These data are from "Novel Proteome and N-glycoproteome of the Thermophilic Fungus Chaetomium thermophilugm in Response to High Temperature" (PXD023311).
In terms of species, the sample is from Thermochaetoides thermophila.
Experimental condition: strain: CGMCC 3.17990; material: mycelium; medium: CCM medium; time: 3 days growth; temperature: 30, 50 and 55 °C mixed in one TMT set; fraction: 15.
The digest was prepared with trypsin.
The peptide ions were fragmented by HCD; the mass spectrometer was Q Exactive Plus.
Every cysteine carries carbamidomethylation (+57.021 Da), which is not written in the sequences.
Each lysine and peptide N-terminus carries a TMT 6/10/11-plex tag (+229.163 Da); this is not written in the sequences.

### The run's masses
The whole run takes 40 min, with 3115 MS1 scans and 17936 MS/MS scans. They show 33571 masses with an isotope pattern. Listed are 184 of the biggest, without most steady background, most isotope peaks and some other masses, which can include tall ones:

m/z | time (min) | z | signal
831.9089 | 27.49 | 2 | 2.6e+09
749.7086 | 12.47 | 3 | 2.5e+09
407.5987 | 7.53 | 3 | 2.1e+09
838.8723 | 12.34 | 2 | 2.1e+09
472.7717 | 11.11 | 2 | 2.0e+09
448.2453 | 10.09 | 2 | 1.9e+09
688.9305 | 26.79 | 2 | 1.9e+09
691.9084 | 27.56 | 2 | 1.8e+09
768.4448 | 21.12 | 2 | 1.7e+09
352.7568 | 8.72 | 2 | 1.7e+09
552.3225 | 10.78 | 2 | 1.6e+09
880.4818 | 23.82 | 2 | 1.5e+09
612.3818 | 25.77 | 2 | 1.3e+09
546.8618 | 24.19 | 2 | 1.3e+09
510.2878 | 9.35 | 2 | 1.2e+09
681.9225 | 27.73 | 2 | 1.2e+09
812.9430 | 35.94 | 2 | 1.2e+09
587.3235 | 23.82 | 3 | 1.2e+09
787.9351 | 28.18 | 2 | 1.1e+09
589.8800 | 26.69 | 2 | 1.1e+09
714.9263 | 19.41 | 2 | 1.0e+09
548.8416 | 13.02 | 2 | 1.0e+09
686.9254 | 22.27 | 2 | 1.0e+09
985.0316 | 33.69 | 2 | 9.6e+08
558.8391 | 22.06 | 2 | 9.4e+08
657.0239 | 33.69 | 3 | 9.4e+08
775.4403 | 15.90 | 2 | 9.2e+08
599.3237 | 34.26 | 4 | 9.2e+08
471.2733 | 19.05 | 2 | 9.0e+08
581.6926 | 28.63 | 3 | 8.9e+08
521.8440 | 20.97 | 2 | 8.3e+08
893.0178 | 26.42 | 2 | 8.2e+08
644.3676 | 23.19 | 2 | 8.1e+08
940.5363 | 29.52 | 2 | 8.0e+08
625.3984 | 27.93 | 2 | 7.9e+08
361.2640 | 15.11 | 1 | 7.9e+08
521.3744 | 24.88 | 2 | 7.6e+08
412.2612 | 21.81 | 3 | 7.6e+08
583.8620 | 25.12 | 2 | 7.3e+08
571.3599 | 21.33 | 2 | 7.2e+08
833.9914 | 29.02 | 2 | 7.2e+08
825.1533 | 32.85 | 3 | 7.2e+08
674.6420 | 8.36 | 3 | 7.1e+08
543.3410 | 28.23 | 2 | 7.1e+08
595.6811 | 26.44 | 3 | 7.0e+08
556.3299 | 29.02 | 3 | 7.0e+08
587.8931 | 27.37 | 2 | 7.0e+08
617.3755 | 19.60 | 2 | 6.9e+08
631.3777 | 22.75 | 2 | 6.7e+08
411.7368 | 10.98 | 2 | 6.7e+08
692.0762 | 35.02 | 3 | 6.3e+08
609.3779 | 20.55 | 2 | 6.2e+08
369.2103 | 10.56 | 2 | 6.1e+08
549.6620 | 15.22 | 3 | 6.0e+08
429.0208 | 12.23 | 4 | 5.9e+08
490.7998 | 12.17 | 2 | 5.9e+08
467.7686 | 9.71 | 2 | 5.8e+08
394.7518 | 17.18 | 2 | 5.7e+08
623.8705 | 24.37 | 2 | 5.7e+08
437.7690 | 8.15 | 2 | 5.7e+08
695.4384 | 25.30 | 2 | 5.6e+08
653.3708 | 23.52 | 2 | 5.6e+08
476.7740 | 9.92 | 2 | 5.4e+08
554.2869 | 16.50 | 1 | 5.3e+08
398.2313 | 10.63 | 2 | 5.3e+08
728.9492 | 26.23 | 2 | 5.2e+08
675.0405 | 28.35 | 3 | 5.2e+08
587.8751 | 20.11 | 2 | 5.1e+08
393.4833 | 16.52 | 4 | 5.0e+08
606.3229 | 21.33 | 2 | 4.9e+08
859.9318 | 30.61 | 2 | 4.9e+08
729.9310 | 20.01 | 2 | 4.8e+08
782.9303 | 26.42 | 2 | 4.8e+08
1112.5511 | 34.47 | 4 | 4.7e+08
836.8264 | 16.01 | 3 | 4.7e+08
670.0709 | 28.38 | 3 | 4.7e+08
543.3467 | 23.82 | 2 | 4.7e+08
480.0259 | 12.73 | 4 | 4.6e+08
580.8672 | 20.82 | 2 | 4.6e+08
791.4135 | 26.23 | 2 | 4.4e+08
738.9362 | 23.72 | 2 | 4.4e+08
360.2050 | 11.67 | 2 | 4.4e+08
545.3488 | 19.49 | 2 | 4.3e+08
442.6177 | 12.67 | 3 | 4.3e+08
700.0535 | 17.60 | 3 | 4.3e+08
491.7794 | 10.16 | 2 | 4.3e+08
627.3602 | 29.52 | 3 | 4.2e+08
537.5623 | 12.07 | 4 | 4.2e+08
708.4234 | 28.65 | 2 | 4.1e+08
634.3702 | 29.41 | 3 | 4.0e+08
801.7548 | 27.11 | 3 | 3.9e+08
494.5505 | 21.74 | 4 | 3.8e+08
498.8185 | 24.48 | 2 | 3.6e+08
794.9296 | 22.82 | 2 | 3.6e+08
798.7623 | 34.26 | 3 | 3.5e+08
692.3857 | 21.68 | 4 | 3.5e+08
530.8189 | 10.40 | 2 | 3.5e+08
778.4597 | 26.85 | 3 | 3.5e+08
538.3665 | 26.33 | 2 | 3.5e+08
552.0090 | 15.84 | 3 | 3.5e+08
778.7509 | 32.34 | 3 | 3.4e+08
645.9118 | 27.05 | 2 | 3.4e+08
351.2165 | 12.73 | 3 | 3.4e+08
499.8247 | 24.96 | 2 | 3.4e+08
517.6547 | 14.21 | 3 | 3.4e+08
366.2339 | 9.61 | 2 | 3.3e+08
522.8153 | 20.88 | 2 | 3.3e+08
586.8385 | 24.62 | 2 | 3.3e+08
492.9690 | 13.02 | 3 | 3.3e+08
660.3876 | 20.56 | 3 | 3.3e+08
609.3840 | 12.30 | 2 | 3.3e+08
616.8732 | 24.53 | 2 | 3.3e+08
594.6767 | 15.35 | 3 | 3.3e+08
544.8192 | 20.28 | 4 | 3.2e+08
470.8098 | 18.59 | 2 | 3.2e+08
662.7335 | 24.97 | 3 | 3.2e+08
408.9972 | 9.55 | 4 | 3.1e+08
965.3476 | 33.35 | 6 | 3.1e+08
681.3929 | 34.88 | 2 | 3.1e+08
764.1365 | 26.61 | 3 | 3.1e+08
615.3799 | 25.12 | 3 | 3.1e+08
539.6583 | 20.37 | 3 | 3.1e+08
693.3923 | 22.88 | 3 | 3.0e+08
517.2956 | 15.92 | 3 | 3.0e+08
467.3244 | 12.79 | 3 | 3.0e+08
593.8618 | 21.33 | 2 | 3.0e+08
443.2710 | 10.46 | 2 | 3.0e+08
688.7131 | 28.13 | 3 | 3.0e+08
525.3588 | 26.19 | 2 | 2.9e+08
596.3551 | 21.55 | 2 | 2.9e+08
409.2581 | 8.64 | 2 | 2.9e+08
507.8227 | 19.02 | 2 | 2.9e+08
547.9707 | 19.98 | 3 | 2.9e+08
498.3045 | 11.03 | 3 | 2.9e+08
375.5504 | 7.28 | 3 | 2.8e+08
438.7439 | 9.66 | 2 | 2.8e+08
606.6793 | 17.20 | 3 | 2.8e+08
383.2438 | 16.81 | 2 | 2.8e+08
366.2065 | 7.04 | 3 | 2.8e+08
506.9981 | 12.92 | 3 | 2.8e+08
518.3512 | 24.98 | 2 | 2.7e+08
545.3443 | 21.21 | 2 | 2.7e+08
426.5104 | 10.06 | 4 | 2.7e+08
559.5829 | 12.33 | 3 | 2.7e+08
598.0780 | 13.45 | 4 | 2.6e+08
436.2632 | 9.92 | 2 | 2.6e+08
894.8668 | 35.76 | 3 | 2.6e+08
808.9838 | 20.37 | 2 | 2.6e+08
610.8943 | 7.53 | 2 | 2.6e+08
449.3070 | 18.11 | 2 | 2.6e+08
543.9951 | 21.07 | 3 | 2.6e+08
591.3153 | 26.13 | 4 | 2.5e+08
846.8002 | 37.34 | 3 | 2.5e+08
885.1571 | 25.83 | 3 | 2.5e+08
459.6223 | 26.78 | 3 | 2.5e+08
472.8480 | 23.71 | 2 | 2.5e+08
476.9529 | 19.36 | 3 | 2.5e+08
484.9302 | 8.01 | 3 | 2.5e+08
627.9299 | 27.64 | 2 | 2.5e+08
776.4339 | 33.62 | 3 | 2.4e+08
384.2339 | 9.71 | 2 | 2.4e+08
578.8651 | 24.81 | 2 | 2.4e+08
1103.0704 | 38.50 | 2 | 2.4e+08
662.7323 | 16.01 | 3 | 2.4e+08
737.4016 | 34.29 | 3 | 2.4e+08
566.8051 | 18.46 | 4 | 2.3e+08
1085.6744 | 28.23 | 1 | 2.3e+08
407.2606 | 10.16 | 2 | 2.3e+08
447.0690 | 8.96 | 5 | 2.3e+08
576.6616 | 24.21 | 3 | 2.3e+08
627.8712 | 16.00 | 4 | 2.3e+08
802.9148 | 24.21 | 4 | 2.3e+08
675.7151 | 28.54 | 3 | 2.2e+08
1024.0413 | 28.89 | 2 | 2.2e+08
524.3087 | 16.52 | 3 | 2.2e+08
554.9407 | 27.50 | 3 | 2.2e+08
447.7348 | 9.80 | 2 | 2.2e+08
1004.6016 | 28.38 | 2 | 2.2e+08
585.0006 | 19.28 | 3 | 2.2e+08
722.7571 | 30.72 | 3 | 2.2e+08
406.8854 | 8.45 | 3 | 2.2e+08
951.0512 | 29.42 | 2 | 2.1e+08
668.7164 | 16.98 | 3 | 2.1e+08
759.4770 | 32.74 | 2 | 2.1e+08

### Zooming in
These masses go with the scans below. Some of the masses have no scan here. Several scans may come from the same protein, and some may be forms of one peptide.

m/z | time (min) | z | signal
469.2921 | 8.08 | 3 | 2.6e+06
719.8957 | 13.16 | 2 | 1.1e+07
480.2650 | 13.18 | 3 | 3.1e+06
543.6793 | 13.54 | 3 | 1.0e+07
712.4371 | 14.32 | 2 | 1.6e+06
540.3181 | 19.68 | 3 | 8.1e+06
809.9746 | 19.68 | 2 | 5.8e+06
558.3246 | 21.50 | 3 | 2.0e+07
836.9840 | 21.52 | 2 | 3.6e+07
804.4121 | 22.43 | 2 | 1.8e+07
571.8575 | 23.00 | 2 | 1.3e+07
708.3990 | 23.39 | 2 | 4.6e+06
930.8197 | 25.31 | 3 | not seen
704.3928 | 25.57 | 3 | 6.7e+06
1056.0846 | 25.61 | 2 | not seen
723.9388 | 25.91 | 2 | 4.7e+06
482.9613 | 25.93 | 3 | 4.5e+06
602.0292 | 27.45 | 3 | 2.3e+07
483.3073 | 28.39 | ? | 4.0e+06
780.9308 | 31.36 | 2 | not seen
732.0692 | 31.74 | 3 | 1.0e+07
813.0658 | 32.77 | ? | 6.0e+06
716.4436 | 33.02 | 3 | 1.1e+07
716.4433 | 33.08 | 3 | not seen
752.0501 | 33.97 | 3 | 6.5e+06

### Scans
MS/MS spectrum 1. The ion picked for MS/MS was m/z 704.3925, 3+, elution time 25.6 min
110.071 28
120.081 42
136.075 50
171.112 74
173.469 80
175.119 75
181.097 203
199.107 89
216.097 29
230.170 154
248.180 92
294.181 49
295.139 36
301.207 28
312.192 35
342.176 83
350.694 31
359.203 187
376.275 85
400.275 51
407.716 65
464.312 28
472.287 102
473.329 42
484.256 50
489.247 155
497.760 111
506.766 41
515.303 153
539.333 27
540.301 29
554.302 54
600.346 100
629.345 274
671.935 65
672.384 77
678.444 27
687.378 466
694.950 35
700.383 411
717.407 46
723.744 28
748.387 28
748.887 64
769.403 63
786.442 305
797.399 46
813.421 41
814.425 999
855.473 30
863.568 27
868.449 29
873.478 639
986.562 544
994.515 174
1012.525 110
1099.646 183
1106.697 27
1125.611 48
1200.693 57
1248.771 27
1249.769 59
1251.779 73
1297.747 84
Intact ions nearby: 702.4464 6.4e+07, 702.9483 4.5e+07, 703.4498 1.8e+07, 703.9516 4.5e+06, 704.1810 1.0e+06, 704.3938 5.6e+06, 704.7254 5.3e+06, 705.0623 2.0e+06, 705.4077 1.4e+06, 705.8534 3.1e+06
Peaks accounted for: y_1 (175.119); y_3 (359.203); y_4 (472.287); y_5 (600.346); y_6 (687.378); y_7 (786.442); y_8 (873.478); y_9 (986.562); y_10 (1099.646); y_11 (1200.693); y_12 (1297.747); b_2 (400.275); b_3 (515.303); b_4 (629.345); b_5 (700.383); b_6 (814.425); b_8 (1012.525); b_9 (1125.611); y_3-NH3 (342.176); y_8-H2O (855.473); b_6-NH3 (797.399); b_8-H2O (994.515); a_5 (672.384); internal PT-CO (171.112); internal PT-H2O (181.097); internal PT (199.107); internal SQ (216.097); internal PTI-H2O (294.181); internal PTI (312.192); whole tag (230.170)
Rank 1: GLDNANPTILSVSQLPSR 0.99

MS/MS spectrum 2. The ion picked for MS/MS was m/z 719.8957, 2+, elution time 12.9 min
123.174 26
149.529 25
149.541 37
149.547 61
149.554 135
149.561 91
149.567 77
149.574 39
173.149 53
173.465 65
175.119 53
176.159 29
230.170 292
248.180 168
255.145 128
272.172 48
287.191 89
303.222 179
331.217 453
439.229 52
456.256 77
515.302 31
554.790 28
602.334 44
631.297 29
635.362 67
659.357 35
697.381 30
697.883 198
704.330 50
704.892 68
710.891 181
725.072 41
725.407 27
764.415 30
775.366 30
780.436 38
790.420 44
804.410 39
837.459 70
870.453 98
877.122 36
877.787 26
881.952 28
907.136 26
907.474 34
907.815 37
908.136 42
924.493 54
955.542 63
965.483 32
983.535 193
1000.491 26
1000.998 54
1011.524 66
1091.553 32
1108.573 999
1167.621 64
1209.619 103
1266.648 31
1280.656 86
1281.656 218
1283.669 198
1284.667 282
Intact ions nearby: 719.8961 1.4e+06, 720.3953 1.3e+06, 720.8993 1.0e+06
Peaks accounted for: y_1 (175.119); y_2 (272.172); y_4 (456.256); y_8 (780.436); y_9 (837.459); y_10 (924.493); y_11 (1011.524); y_12 (1108.573); y_12++ (554.790); b_1 (331.217); b_3 (515.302); b_4 (602.334); b_5 (659.357); b_8 (870.453); b_9 (983.535); b_11 (1167.621); y_2-NH3 (255.145); y_4-NH3 (439.229); y_12-NH3 (1091.553); a_1 (303.222); a_9 (955.542); precursor-H2O++ (710.891); whole tag (230.170)
Rank 1: TPSSGPGGLPSPR 0.99

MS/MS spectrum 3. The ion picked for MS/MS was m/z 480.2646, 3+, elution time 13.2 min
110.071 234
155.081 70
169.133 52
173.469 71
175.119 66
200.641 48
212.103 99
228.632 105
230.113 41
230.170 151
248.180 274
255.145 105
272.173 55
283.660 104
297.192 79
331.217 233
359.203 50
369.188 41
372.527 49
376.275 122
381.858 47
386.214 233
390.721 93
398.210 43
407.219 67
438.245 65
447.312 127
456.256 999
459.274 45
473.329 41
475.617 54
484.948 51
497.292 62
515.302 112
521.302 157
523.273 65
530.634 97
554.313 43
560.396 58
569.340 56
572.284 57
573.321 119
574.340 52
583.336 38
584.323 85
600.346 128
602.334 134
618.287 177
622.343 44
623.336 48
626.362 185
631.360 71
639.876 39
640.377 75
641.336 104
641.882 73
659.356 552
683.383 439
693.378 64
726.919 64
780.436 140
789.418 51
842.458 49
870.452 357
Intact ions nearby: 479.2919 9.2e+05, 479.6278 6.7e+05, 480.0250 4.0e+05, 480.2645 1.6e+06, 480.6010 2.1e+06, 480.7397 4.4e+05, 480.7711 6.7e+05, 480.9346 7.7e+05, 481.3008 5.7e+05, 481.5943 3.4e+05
The same neutral mass as scan 2, in a different charge state and at about the same time. The peaks in common include scan 2's b_3, b_4, b_5, b_8, y_1, y_2, y_4 and y_8.
Peaks accounted for: y_1 (175.119); y_2 (272.173); y_3 (359.203); y_4 (456.256); y_4++ (228.632); y_5 (569.340); y_6 (626.362); y_7 (683.383); y_8 (780.436); y_8++ (390.721); b_1 (331.217); b_3 (515.302); b_4 (602.334); b_5 (659.356); b_8 (870.452); y_2-NH3 (255.145); y_4-H2O (438.245); b_3-H2O (497.292); b_4-H2O (584.323); a_4 (574.340); a_5 (631.360); a_8 (842.458); internal GP (155.081); internal GPG (212.103); whole tag (230.170)
Rank 1: TPSSGPGGLPSPR 0.99

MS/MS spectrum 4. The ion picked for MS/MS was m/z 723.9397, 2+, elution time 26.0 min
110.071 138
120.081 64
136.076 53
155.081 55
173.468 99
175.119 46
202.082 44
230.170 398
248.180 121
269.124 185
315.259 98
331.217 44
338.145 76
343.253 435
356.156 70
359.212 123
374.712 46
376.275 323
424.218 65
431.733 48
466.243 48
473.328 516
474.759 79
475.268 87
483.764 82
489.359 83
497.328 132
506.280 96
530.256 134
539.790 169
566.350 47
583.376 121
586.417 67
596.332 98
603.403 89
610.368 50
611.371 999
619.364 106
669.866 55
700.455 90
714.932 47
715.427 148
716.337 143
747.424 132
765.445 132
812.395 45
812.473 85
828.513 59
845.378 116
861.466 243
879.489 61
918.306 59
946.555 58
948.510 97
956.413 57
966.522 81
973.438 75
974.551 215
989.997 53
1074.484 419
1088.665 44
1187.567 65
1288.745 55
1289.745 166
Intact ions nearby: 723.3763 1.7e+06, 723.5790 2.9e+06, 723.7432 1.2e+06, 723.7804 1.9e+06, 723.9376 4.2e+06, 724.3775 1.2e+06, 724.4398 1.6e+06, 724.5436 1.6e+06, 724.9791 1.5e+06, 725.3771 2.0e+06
Peaks accounted for: y_1 (376.275); y_2 (473.328); y_3 (586.417); y_4 (700.455); y_5 (828.513); y_7 (1088.665); b_1 (359.212); b_2 (506.280); b_3 (619.364); b_4 (747.424); b_5 (861.466); b_6 (974.551); a_1 (331.217); a_6 (946.555); precursor-H2O++ (714.932); precursor-NH3++ (715.427); imm F (120.081); whole tag (230.170)
Rank 1: Q(deam)FLQNLPK 0.99

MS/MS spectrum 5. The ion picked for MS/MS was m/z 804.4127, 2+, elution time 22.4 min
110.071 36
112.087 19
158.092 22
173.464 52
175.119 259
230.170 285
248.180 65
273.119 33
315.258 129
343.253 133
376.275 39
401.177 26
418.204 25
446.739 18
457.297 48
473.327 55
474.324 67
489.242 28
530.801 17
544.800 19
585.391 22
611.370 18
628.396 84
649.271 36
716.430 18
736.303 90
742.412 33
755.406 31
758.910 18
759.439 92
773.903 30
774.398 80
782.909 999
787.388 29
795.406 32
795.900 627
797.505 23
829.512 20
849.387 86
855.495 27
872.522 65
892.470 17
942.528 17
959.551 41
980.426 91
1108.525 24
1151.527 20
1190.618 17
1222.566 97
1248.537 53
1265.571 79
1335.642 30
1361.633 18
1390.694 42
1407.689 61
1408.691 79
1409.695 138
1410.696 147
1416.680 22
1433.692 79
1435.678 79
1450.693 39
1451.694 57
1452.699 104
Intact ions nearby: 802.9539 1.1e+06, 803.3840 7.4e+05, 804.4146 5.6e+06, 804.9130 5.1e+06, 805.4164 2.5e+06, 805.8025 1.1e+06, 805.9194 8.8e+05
Peaks accounted for: y_1 (175.119); y_6 (849.387); y_7 (980.426); y_9 (1265.571); b_1 (343.253); b_3 (628.396); b_4 (759.439); b_9 (1433.692); y_1-NH3 (158.092); y_9-NH3 (1248.537); b_3-NH3 (611.370); b_4-NH3 (742.412); b_9-NH3 (1416.680); a_1 (315.258); precursor-H2O++ (795.406); precursor-NH3++ (795.900); imm R-NH3 (112.087); whole tag (230.170)
Rank 1: LREMEREMER 0.50

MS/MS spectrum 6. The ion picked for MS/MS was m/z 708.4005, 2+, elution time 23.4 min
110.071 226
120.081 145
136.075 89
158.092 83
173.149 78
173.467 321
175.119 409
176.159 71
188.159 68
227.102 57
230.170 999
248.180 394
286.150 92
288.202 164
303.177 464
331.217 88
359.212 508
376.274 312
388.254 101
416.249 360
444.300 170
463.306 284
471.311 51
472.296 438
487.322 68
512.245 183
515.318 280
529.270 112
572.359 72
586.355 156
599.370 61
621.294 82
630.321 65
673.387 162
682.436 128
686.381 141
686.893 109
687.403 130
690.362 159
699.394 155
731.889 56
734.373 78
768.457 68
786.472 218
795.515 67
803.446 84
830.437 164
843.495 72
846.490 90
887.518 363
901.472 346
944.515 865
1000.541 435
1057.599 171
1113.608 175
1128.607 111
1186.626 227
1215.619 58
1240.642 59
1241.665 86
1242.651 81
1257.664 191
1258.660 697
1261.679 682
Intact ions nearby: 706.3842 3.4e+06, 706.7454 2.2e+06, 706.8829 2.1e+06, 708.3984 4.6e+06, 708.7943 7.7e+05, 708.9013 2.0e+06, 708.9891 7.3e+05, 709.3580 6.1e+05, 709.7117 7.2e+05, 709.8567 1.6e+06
Peaks accounted for: y_1 (175.119); y_2 (303.177); y_4 (529.270); y_5 (630.321); y_7 (830.437); y_8 (901.472); y_9 (1000.541); b_1 (416.249); b_2 (515.318); b_3 (586.355); b_4 (673.387); b_5 (786.472); b_6 (887.518); b_8 (1113.608); b_9 (1241.665); y_1-NH3 (158.092); y_2-NH3 (286.150); y_4-NH3 (512.245); b_5-H2O (768.457); a_1 (388.254); a_2 (487.322); precursor-H2O++ (699.394); whole tag (230.170)
Rank 1: WVASLTPEQR 0.90

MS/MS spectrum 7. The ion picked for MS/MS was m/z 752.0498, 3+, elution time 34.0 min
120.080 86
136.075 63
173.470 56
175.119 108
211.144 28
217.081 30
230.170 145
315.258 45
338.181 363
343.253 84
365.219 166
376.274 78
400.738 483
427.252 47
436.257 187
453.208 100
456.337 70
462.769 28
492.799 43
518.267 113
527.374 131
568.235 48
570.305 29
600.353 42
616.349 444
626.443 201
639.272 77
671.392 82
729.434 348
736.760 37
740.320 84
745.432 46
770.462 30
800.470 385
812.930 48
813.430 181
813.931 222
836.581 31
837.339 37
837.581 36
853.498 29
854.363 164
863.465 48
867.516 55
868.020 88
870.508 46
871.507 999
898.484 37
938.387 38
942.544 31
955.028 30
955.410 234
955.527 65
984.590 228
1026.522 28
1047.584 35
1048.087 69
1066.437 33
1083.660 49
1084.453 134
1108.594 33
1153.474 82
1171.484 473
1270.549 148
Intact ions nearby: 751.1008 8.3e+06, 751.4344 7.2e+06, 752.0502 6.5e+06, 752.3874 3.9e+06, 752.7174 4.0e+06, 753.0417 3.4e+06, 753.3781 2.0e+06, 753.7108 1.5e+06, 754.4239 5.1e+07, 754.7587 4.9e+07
Peaks accounted for: y_1 (175.119); y_2 (338.181); y_3 (453.208); y_4 (568.235); y_5 (639.272); y_6 (740.320); y_7 (854.363); y_8 (955.410); y_9 (1084.453); y_10 (1171.484); y_11 (1270.549); b_4 (616.349); b_5 (729.434); b_6 (800.470); b_7 (871.507); b_8 (984.590); b_9 (1083.660); y_7-NH3 (837.339); y_8-NH3 (938.387); y_9-H2O (1066.437); y_10-H2O (1153.474); b_7-H2O (853.498); internal SE (217.081); imm Y (136.075); whole tag (230.170)
Rank 1: SLADIAALVSETNTADDYR 0.98

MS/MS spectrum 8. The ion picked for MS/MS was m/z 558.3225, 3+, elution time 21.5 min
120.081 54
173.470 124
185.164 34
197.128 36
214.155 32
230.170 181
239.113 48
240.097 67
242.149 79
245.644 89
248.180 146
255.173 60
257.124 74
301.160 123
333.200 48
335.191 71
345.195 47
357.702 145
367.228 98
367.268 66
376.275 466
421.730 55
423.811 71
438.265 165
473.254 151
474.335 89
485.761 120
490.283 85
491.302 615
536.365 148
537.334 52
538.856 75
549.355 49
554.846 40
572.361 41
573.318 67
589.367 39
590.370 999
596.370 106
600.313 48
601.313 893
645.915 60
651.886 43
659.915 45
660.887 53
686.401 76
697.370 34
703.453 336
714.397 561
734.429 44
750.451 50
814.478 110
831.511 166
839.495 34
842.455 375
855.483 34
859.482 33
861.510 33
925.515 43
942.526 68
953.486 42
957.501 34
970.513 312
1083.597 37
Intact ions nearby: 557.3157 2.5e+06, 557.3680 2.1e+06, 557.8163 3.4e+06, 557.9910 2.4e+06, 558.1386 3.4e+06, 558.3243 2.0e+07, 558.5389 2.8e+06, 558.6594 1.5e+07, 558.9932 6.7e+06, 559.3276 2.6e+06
Peaks accounted for: y_1 (376.275); y_2 (491.302); y_3 (590.370); y_4 (703.453); y_5 (831.511); b_1 (345.195); b_2 (473.254); b_3 (601.313); b_4 (714.397); b_5 (842.455); b_6 (970.513); b_7 (1083.597); y_3-H2O (572.361); y_5-NH3 (814.478); b_4-NH3 (697.370); b_6-NH3 (953.486); a_3 (573.318); a_4 (686.401); internal QL-CO (214.155); internal QL (242.149); internal QQ (257.124); whole tag (230.170)
Rank 1: DQQLQQIVDK 0.99

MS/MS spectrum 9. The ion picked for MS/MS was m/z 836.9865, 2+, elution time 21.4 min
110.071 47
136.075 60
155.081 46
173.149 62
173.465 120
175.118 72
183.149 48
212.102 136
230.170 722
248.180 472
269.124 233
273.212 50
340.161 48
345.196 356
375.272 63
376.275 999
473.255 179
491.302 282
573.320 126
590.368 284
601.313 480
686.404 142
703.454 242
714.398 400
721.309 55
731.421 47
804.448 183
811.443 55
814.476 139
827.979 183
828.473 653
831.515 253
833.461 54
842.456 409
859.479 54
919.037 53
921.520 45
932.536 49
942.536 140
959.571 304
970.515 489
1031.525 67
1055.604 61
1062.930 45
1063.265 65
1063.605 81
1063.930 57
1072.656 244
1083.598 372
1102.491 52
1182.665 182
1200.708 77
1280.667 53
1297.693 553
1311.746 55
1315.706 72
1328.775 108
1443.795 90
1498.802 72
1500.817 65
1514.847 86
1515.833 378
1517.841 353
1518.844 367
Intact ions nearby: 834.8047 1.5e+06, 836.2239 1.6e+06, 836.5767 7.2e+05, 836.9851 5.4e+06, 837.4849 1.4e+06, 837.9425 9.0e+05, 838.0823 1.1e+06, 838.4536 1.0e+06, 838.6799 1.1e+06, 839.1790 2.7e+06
The same neutral mass as scan 8, in a different charge state and at about the same time. Recurring here: scan 8's b_5, b_6, b_7, y_1, y_2, y_3, y_4 and y_5.
Peaks accounted for: y_1 (376.275); y_2 (491.302); y_3 (590.368); y_4 (703.454); y_5 (831.515); y_6 (959.571); y_7 (1072.656); y_8 (1200.708); y_9 (1328.775); b_1 (345.196); b_2 (473.255); b_3 (601.313); b_4 (714.398); b_5 (842.456); b_6 (970.515); b_7 (1083.598); b_8 (1182.665); b_9 (1297.693); y_6-NH3 (942.536); y_9-NH3 (1311.746); b_9-NH3 (1280.667); a_3 (573.320); a_4 (686.404); a_7 (1055.604); precursor-H2O++ (827.979); precursor-NH3++ (828.473); whole tag (230.170)
Rank 1: DQQLQQIVDK 0.99

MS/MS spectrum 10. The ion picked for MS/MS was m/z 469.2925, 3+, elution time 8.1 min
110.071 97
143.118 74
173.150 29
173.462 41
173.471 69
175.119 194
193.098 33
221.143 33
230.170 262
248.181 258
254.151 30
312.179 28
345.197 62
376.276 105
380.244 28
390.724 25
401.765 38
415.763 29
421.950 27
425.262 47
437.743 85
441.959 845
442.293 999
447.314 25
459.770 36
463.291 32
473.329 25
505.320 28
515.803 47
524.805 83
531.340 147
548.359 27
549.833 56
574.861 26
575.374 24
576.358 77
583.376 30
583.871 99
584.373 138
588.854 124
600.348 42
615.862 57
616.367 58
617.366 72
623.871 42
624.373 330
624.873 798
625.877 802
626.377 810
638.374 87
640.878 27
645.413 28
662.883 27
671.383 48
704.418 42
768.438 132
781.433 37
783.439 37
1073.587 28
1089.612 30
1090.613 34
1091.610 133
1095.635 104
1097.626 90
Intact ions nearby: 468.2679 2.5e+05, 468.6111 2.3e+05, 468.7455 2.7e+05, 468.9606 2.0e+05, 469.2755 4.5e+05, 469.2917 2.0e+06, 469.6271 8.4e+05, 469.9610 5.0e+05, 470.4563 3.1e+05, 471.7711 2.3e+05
Peaks accounted for: y_1 (376.276); y_2 (505.320); y_3 (576.358); y_5 (704.418); y_6++ (531.340); b_1 (345.197); b_3++ (380.244); b_4++ (415.763); b_6++ (515.803); precursor-H2O+++ (463.291); whole tag (230.170)
Rank 1: DKGAAEK 0.90

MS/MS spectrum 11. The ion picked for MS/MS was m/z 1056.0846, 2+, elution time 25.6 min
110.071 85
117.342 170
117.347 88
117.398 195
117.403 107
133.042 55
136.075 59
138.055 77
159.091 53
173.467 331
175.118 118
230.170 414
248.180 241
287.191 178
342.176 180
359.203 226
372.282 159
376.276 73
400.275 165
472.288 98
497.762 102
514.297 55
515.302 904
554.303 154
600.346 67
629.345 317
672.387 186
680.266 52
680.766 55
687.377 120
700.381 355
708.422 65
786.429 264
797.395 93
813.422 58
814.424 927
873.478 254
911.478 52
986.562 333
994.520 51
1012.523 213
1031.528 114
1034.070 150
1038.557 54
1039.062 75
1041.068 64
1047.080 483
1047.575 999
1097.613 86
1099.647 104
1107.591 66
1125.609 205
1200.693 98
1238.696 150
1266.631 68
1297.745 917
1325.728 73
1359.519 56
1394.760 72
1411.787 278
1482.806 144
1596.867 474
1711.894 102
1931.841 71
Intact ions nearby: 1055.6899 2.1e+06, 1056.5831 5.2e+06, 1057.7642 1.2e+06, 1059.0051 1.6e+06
Same neutral mass as scan 1, in a different charge state and at about the same time. The peaks in common include scan 1's y_4, y_5, y_6, y_8, y_9, y_10, y_11 and y_12.
Peaks accounted for: y_1 (175.118); y_3 (359.203); y_4 (472.288); y_5 (600.346); y_6 (687.377); y_8 (873.478); y_9 (986.562); y_10 (1099.647); y_11 (1200.693); y_12 (1297.745); y_13 (1411.787); y_15 (1596.867); y_16 (1711.894); b_1 (287.191); b_2 (400.275); b_3 (515.302); b_4 (629.345); b_5 (700.381); b_6 (814.424); b_7 (911.478); b_8 (1012.523); b_9 (1125.609); b_10 (1238.696); b_11 (1325.728); y_3-NH3 (342.176); y_13-NH3 (1394.760); b_6-NH3 (797.395); b_8-H2O (994.520); b_9-H2O (1107.591); a_2 (372.282); a_5 (672.387); a_6 (786.429); a_9 (1097.613); precursor-H2O++ (1047.080); precursor-NH3++ (1047.575); whole tag (230.170)
Rank 1: GLDNANPTILSVSQLPSR 0.99

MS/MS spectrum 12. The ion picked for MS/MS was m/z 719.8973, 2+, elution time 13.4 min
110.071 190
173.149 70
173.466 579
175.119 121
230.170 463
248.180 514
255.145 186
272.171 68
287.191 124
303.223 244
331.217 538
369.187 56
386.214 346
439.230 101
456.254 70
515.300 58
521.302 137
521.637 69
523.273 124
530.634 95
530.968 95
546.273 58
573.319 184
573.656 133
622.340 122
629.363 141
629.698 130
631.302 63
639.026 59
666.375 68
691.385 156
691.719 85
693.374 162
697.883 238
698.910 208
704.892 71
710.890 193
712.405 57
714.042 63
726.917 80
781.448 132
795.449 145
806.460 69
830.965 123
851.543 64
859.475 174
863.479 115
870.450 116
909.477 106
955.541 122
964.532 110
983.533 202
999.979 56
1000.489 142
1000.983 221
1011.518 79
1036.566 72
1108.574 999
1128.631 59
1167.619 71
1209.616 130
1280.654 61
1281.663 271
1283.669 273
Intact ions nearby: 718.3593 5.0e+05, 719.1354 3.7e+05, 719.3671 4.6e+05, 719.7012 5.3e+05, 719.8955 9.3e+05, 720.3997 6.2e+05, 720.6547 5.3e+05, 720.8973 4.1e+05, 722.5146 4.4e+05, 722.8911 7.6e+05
Same precursor as scan 2. Shared peaks include that scan's b_8, b_9, b_11, y_1, y_2, y_4, y_11 and y_12.
Peaks accounted for: y_1 (175.119); y_2 (272.171); y_4 (456.254); y_11 (1011.518); y_12 (1108.574); b_1 (331.217); b_3 (515.300); b_8 (870.450); b_9 (983.533); b_11 (1167.619); y_2-NH3 (255.145); y_4-NH3 (439.230); y_12-NH3++ (546.273); a_1 (303.223); a_9 (955.541); precursor-H2O++ (710.890); whole tag (230.170)
Rank 1: TPSSGPGGLPSPR 0.99

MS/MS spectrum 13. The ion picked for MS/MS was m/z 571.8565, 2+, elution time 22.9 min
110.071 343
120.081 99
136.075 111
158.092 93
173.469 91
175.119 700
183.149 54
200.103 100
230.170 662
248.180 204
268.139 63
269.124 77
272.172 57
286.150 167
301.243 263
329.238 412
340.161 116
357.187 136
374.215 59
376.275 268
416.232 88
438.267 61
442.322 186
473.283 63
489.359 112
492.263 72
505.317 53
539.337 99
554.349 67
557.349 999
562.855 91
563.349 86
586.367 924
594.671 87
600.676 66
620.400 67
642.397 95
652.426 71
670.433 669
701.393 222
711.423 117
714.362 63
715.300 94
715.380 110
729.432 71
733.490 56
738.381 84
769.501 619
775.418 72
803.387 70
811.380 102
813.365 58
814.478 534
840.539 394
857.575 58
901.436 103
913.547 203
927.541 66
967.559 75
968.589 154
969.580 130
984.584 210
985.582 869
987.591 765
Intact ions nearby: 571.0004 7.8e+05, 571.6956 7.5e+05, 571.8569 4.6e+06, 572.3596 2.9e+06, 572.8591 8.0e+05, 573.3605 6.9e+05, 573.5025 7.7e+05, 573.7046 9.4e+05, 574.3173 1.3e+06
Peaks accounted for: y_1 (175.119); y_3 (374.215); y_4 (473.283); y_5 (586.367); y_6 (701.393); y_7 (814.478); b_1 (329.238); b_2 (442.322); b_3 (557.349); b_4 (670.433); b_5 (769.501); b_6 (840.539); b_7 (968.589); y_1-NH3 (158.092); y_2-NH3 (286.150); y_3-NH3 (357.187); b_3-H2O (539.337); b_4-H2O (652.426); a_1 (301.243); precursor-H2O++ (562.855); precursor-NH3++ (563.349); internal AQ (200.103); whole tag (230.170)
Rank 1: VIDLVAQR 0.99

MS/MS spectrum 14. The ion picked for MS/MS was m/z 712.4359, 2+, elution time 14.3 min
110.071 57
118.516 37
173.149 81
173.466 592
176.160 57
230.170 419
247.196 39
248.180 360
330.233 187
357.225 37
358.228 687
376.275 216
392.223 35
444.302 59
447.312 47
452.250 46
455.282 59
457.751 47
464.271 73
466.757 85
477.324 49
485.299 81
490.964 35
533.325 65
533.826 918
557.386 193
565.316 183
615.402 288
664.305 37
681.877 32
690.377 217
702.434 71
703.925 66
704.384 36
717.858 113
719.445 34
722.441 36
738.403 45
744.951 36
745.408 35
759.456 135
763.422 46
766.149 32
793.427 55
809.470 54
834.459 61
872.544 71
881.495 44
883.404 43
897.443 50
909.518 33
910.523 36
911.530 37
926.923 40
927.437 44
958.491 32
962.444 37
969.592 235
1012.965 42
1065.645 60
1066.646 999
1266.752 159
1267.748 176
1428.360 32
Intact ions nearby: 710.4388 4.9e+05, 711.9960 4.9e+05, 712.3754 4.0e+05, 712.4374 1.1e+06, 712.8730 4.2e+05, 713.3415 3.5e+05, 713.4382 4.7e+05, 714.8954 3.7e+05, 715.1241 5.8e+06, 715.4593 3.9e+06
Peaks accounted for: y_1 (376.275); y_2 (447.312); y_4 (615.402); y_5 (702.434); y_6 (759.456); y_7 (872.544); y_8 (969.592); y_8++ (485.299); y_9 (1066.646); y_9++ (533.826); b_1 (358.228); b_2 (455.282); b_5 (722.441); b_6 (809.470); a_1 (330.233); precursor-NH3++ (703.925); internal PPLGS (452.250); whole tag (230.170)
Rank 1: QPPLGSPAAK 0.99

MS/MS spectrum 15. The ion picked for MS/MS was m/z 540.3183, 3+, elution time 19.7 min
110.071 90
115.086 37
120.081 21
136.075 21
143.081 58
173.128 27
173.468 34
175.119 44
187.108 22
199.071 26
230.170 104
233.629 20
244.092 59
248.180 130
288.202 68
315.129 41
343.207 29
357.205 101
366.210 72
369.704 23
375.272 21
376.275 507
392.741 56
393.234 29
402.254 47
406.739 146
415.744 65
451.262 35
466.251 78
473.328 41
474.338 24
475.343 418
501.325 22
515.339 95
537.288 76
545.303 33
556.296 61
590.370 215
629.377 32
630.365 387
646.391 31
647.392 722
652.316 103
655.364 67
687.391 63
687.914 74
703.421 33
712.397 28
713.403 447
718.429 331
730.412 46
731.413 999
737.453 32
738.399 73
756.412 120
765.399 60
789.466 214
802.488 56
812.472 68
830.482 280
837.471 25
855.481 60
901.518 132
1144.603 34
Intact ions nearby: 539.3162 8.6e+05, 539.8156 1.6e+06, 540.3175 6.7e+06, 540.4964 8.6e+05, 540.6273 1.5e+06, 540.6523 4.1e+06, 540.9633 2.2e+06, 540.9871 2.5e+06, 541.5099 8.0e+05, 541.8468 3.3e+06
Peaks accounted for: y_1 (376.275); y_2 (475.343); y_3 (590.370); y_4 (647.392); y_5 (718.429); y_6 (789.466); b_2 (402.254); b_3 (515.339); b_4 (630.365); b_5 (731.413); b_6 (830.482); b_7 (901.518); b_10 (1144.603); y_4-H2O (629.377); b_5-H2O (713.403); b_6-H2O (812.472); a_5 (703.421); a_6 (802.488); internal AA-CO (115.086); internal AA (143.081); internal AGD (244.092); internal AAGD (315.129); whole tag (230.170)
Rank 1: ATLDTVAAGDVK 0.99

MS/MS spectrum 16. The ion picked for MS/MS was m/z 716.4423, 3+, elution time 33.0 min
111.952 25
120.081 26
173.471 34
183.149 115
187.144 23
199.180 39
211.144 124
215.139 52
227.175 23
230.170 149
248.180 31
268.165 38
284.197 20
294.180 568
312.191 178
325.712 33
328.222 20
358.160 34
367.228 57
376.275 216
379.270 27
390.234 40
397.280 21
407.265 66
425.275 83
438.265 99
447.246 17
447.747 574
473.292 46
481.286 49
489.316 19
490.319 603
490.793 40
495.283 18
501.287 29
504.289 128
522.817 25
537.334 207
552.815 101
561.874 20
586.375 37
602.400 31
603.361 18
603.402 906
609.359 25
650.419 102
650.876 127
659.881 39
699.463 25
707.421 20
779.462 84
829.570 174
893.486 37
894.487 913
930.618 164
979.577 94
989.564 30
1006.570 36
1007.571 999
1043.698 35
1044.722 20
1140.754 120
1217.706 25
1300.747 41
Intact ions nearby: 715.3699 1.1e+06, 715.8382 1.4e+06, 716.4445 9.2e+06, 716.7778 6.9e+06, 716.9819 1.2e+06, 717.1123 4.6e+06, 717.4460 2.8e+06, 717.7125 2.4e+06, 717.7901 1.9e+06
Peaks accounted for: y_1 (376.275); y_2 (490.319); y_3 (603.402); y_5 (829.570); y_6 (930.618); y_7 (1043.698); y_8 (1140.754); b_1 (367.228); b_2 (438.265); b_3 (537.334); b_4 (650.419); b_4++ (325.712); b_5 (779.462); b_5++ (390.234); b_6 (894.487); b_6++ (447.747); b_7 (1007.571); b_7++ (504.289); b_8++ (552.815); b_9 (1217.706); b_9++ (609.359); b_10++ (659.881); y_2-NH3 (473.292); y_3-NH3 (586.375); y_4-NH3 (699.463); y_8-H2O++ (561.874); b_7-H2O (989.564); b_7-H2O++ (495.283); b_10-H2O (1300.747); b_10-H2O++ (650.876); b_11-H2O++ (707.421); a_7 (979.577); internal IP-CO (183.149); internal LT-CO (187.144); internal LI-CO (199.180); internal IP (211.144); internal LT (215.139); internal LI (227.175); internal AVL (284.197); internal PLT-H2O (294.180); internal PLT (312.191); internal LTL (328.222); internal LED (358.160); internal IPLT (425.275); whole tag (230.170)
Rank 1: HAVLEDIPLTLIINK 0.99

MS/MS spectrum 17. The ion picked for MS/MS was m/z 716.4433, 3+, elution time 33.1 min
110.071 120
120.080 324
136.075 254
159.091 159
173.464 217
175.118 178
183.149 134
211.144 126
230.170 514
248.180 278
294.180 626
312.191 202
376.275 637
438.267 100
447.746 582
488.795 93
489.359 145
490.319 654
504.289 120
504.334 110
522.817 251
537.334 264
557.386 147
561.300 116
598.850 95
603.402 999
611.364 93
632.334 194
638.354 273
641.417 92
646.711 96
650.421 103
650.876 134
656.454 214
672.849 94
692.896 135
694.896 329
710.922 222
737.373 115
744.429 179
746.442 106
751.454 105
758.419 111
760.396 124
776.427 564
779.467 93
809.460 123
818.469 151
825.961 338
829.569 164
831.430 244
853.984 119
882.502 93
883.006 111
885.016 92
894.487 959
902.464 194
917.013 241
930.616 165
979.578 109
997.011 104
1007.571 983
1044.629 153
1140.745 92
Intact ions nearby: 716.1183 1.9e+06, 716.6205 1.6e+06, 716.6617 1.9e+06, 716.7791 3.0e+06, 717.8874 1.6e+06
The same precursor as scan 16 and at about the same time. Recurring here: that scan's b_7, b_7++, y_1, y_2, y_3, y_5, y_6 and y_8.
Peaks accounted for: y_1 (376.275); y_2 (490.319); y_3 (603.402); y_5 (829.569); y_6 (930.616); y_8 (1140.745); b_2 (438.267); b_3 (537.334); b_4 (650.421); b_5 (779.467); b_6 (894.487); b_6++ (447.746); b_7 (1007.571); b_7++ (504.289); b_10-H2O++ (650.876); a_7 (979.578); internal IP-CO (183.149); internal IP (211.144); internal PLT-H2O (294.180); internal PLT (312.191); imm H (110.071); whole tag (230.170)
Rank 1: HAVLEDIPLTLIINK 0.99

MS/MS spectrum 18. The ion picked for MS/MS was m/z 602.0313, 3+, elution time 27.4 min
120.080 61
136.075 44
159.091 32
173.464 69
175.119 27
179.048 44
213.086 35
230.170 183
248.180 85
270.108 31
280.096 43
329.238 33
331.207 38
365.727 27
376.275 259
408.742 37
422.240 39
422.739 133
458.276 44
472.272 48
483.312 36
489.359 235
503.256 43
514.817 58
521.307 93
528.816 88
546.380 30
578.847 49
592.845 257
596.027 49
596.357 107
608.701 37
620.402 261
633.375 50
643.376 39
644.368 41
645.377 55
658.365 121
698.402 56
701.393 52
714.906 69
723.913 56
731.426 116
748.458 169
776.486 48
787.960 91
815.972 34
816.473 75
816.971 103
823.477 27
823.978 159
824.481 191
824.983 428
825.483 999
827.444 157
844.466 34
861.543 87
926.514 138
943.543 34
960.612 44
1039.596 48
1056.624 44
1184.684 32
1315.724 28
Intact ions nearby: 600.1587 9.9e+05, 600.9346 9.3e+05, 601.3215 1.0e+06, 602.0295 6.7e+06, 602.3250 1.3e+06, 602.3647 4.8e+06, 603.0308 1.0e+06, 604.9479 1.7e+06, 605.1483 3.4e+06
Peaks accounted for: y_1 (376.275); y_2 (489.359); y_3 (620.402); y_4 (748.458); y_5 (861.543); y_6 (960.612); b_5 (844.466); b_5++ (422.739); b_6 (943.543); b_6++ (472.272); b_7 (1056.624); b_7++ (528.816); b_8 (1184.684); b_8++ (592.845); b_9 (1315.724); b_9++ (658.365); b_10++ (714.906); b_4-NH3 (698.402); b_5-NH3 (827.444); b_6-NH3 (926.514); b_7-NH3 (1039.596); a_5 (816.473); precursor-H2O+++ (596.027); precursor-NH3+++ (596.357); whole tag (230.170)
Rank 1: ISREEVLQMLK 0.99

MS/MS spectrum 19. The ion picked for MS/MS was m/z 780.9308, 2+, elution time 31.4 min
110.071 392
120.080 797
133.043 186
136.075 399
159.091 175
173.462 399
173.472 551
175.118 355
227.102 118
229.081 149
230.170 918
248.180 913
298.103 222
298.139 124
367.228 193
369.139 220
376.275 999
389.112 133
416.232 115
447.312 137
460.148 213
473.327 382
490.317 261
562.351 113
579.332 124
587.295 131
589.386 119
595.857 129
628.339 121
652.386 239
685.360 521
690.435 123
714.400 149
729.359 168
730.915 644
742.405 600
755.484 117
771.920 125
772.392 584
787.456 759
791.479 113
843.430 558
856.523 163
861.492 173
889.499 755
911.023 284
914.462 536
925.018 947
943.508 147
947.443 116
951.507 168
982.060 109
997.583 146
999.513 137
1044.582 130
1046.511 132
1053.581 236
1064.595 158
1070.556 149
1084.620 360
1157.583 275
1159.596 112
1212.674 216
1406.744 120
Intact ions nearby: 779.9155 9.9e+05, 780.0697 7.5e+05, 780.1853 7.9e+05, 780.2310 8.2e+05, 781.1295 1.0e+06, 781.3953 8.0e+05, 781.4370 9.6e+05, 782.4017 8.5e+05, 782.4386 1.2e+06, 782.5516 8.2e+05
Peaks accounted for: y_1 (376.275); y_2 (562.351); b_3 (579.332); b_4 (742.405); b_6 (999.513); a_4 (714.400); precursor-H2O++ (771.920); imm Y (136.075); imm W (159.091); whole tag (230.170)
Rank 1: SVYYWAWK 0.90
Probably co-isolated: ADPTDSSQVGAPMAGVLVELR [z=3] - y_1 (175.118); b_2 (416.232); b_5 (729.359); y_8 (856.523); y_10 (1084.620); y_12 (1212.674)

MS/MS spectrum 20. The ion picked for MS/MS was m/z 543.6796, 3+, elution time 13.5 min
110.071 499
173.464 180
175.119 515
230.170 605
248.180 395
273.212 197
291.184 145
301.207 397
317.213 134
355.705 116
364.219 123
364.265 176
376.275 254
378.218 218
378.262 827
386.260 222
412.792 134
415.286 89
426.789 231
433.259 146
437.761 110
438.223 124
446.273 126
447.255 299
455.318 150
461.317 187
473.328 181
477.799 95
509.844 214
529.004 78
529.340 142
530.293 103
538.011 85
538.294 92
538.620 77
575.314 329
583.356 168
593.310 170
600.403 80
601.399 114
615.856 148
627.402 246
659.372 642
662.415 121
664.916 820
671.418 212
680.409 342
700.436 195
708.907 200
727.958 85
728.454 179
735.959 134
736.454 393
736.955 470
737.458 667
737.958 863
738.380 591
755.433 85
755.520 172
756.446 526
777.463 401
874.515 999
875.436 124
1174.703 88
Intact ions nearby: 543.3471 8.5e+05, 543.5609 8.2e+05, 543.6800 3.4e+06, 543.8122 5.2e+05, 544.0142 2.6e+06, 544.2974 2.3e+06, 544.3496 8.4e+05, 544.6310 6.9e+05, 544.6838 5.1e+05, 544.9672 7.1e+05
Peaks accounted for: y_1 (175.119); y_5 (583.356); y_6 (680.409); y_7 (777.463); y_8 (874.515); y_8++ (437.761); y_10++ (664.916); b_1 (301.207); b_3 (755.520); b_3++ (378.262); b_4++ (426.789); b_9++ (671.418); b_10++ (727.958); b_9-H2O++ (662.415); a_1 (273.212); whole tag (230.170)
Rank 1: APKPPPPPTIR 0.99
Probably co-isolated: IVGQEHYEVATR [z=3] - y_4 (446.273); y_5 (575.314); b_4 (627.402); y_6 (738.380); b_5 (756.446); y_7 (875.436)

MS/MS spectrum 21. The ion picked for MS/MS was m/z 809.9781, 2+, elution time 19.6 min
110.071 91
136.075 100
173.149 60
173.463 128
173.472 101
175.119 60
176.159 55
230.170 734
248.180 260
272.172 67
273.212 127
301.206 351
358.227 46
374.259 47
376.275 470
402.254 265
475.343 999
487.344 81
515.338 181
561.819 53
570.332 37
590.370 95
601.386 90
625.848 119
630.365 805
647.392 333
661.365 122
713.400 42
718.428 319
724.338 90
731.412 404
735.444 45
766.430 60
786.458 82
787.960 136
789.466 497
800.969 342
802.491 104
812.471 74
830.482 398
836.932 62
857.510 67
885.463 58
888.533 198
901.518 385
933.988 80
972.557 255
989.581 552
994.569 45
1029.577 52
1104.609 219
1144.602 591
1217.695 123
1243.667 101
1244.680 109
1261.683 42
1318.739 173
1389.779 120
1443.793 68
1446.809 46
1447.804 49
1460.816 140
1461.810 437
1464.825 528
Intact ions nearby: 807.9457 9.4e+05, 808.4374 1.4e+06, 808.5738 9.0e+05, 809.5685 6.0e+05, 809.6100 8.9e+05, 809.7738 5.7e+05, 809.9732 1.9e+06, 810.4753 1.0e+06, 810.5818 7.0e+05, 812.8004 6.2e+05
Same neutral mass as scan 15, at another charge and at about the same time. Shared peaks include that scan's b_7, b_10, y_1, y_2, y_3, y_4, y_5 and y_6.
Peaks accounted for: y_1 (376.275); y_2 (475.343); y_3 (590.370); y_4 (647.392); y_5 (718.428); y_6 (789.466); y_7 (888.533); y_8 (989.581); y_9 (1104.609); y_10 (1217.695); y_11 (1318.739); b_1 (301.206); b_2 (402.254); b_3 (515.338); b_4 (630.365); b_5 (731.412); b_6 (830.482); b_7 (901.518); b_8 (972.557); b_9 (1029.577); b_10 (1144.602); b_11 (1243.667); b_5-H2O (713.400); b_6-H2O (812.471); a_1 (273.212); a_2 (374.259); a_3 (487.344); a_6 (802.491); precursor-H2O++ (800.969); whole tag (230.170); b_11 13C (1244.680)
Rank 1: ATLDTVAAGDVK 0.90

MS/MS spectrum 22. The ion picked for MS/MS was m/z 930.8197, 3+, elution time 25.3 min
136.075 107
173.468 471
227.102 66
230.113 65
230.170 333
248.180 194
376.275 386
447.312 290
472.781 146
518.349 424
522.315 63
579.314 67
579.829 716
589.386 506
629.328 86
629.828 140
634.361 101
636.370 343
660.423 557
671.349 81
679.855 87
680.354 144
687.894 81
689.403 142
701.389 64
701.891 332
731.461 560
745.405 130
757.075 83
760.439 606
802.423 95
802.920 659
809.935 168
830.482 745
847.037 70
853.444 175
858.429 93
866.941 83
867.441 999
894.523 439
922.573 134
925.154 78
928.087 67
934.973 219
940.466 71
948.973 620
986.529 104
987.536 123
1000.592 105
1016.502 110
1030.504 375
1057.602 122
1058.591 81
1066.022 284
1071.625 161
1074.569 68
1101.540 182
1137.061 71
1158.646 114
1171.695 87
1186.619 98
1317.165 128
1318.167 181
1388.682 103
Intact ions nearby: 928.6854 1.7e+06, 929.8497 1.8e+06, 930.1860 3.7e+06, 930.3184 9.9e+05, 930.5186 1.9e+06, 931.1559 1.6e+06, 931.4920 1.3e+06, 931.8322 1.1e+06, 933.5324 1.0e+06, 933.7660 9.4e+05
Peaks accounted for: y_1 (376.275); y_2 (447.312); y_3 (518.349); y_4 (589.386); y_5 (660.423); y_6 (731.461); y_7 (894.523); y_9 (1186.619); y_11 (1388.682); b_5++ (472.781); b_6++ (522.315); b_7 (1158.646); b_7++ (579.829); b_8++ (636.370); b_9++ (701.891); b_10++ (745.405); b_11++ (802.920); b_12++ (867.441); b_13++ (948.973); b_14++ (1030.504); b_15++ (1066.022); b_16++ (1101.540); b_17++ (1137.061); b_12-H2O++ (858.429); b_13-NH3++ (940.466); precursor-NH3+++ (925.154); imm Y (136.075); whole tag (230.170)
Rank 1: NGKGEVDLMSDEYYAAAAAK 0.99

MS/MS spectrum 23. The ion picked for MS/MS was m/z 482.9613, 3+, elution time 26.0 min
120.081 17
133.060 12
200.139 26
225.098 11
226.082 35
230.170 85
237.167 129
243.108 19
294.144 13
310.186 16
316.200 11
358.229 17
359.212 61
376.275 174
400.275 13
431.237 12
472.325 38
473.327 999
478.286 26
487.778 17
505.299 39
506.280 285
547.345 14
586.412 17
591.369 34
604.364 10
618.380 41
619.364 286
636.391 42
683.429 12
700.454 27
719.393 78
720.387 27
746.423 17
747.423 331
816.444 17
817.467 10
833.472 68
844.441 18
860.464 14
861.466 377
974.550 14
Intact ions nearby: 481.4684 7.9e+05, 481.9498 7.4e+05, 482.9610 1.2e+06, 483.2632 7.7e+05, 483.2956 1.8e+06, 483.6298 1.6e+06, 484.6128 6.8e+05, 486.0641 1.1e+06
Same neutral mass as scan 4, at another charge and at about the same time. Recurring here: scan 4's b_3, b_4, b_5, b_6, y_1, y_2, y_3 and y_4.
Peaks accounted for: y_1 (376.275); y_2 (473.327); y_2++ (237.167); y_3 (586.412); y_4 (700.454); b_1 (359.212); b_2 (506.280); b_3 (619.364); b_4 (747.423); b_5 (861.466); b_6 (974.550); y_4-NH3 (683.429); b_5-NH3 (844.441); a_2 (478.286); a_3 (591.369); a_5 (833.472); internal QN (243.108); imm F (120.081); whole tag (230.170)
Rank 1: Q(deam)FLQNLPK 0.98

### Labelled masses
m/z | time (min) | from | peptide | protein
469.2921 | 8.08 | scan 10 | DKGAAEK | MIF4G domain-containing protein (G0SFP0)
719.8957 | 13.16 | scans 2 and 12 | TPSSGPGGLPSPR | MIF4G domain-containing protein (G0SFP0)
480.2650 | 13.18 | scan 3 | TPSSGPGGLPSPR | MIF4G domain-containing protein (G0SFP0)
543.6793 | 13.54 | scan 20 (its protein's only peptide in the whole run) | APKPPPPPTIR | Uncharacterized protein (G0S596) (rests on one peptide)
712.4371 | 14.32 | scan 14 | QPPLGSPAAK | UNG1
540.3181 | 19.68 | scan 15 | ATLDTVAAGDVK | MIF4G domain-containing protein (G0SFP0)
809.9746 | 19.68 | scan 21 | ATLDTVAAGDVK | MIF4G domain-containing protein (G0SFP0)
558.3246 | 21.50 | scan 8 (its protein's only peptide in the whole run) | DQQLQQIVDK | Calcineurin subunit B (G0SGV6) (rests on one peptide)
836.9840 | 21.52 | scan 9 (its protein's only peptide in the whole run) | DQQLQQIVDK | Calcineurin subunit B (G0SGV6) (rests on one peptide)
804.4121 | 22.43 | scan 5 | LREMEREMER (uncertain) | MIF4G domain-containing protein (G0SFP0), if the peptide is right
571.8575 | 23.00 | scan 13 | VIDLVAQR | UNG1
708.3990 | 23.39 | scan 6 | WVASLTPEQR | UNG1
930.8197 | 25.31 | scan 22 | NGKGEVDLMSDEYYAAAAAK | MIF4G domain-containing protein (G0SFP0)
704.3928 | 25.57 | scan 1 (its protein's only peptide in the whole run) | GLDNANPTILSVSQLPSR | MIP18 family-like domain-containing protein (G0SBV3) (rests on one peptide)
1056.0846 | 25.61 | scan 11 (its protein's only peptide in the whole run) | GLDNANPTILSVSQLPSR | MIP18 family-like domain-containing protein (G0SBV3) (rests on one peptide)
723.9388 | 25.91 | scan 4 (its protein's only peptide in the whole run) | Q(deam)FLQNLPK | Single-stranded DNA-binding protein (G0S604) (rests on one peptide)
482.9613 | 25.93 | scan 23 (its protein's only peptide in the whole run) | Q(deam)FLQNLPK | Single-stranded DNA-binding protein (G0S604) (rests on one peptide)
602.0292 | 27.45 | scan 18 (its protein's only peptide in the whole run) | ISREEVLQMLK | Rhodanese-like domain-containing protein (G0SEK7) (rests on one peptide)
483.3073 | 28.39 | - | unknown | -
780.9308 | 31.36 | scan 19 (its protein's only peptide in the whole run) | SVYYWAWK | Deoxyhypusine synthase (G0S220) (rests on one peptide)
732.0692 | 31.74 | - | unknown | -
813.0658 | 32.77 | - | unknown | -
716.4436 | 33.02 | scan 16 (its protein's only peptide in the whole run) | HAVLEDIPLTLIINK | 116 kDa u5 small nuclear ribonucleoprotein component-like protein (G0SBV2) (rests on one peptide)
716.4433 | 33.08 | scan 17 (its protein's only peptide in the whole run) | HAVLEDIPLTLIINK | 116 kDa u5 small nuclear ribonucleoprotein component-like protein (G0SBV2) (rests on one peptide)
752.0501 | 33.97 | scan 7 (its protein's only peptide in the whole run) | SLADIAALVSETNTADDYR | Phosphoribosylaminoimidazole-succinocarboxamide synthase (G0S1N0) (rests on one peptide)

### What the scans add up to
- Scans 2, 3, 10, 12, 15, 21 and 22: 4 peptides of MIF4G domain-containing protein (CTHT_0071550, G0SFP0, Chaetomium thermophilum). These scans cover residues 909-915, 1113-1125, 1309-1328 and 1595-1606 of its 1608 residues. Scan 5 may belong here too.
- Scans 6, 13 and 14: 3 peptides of Uracil-DNA glycosylase (UNG1, G0SCJ1, Chaetomium thermophilum). These scans cover residues 61-70, 227-234 and 316-325 of its 390 residues.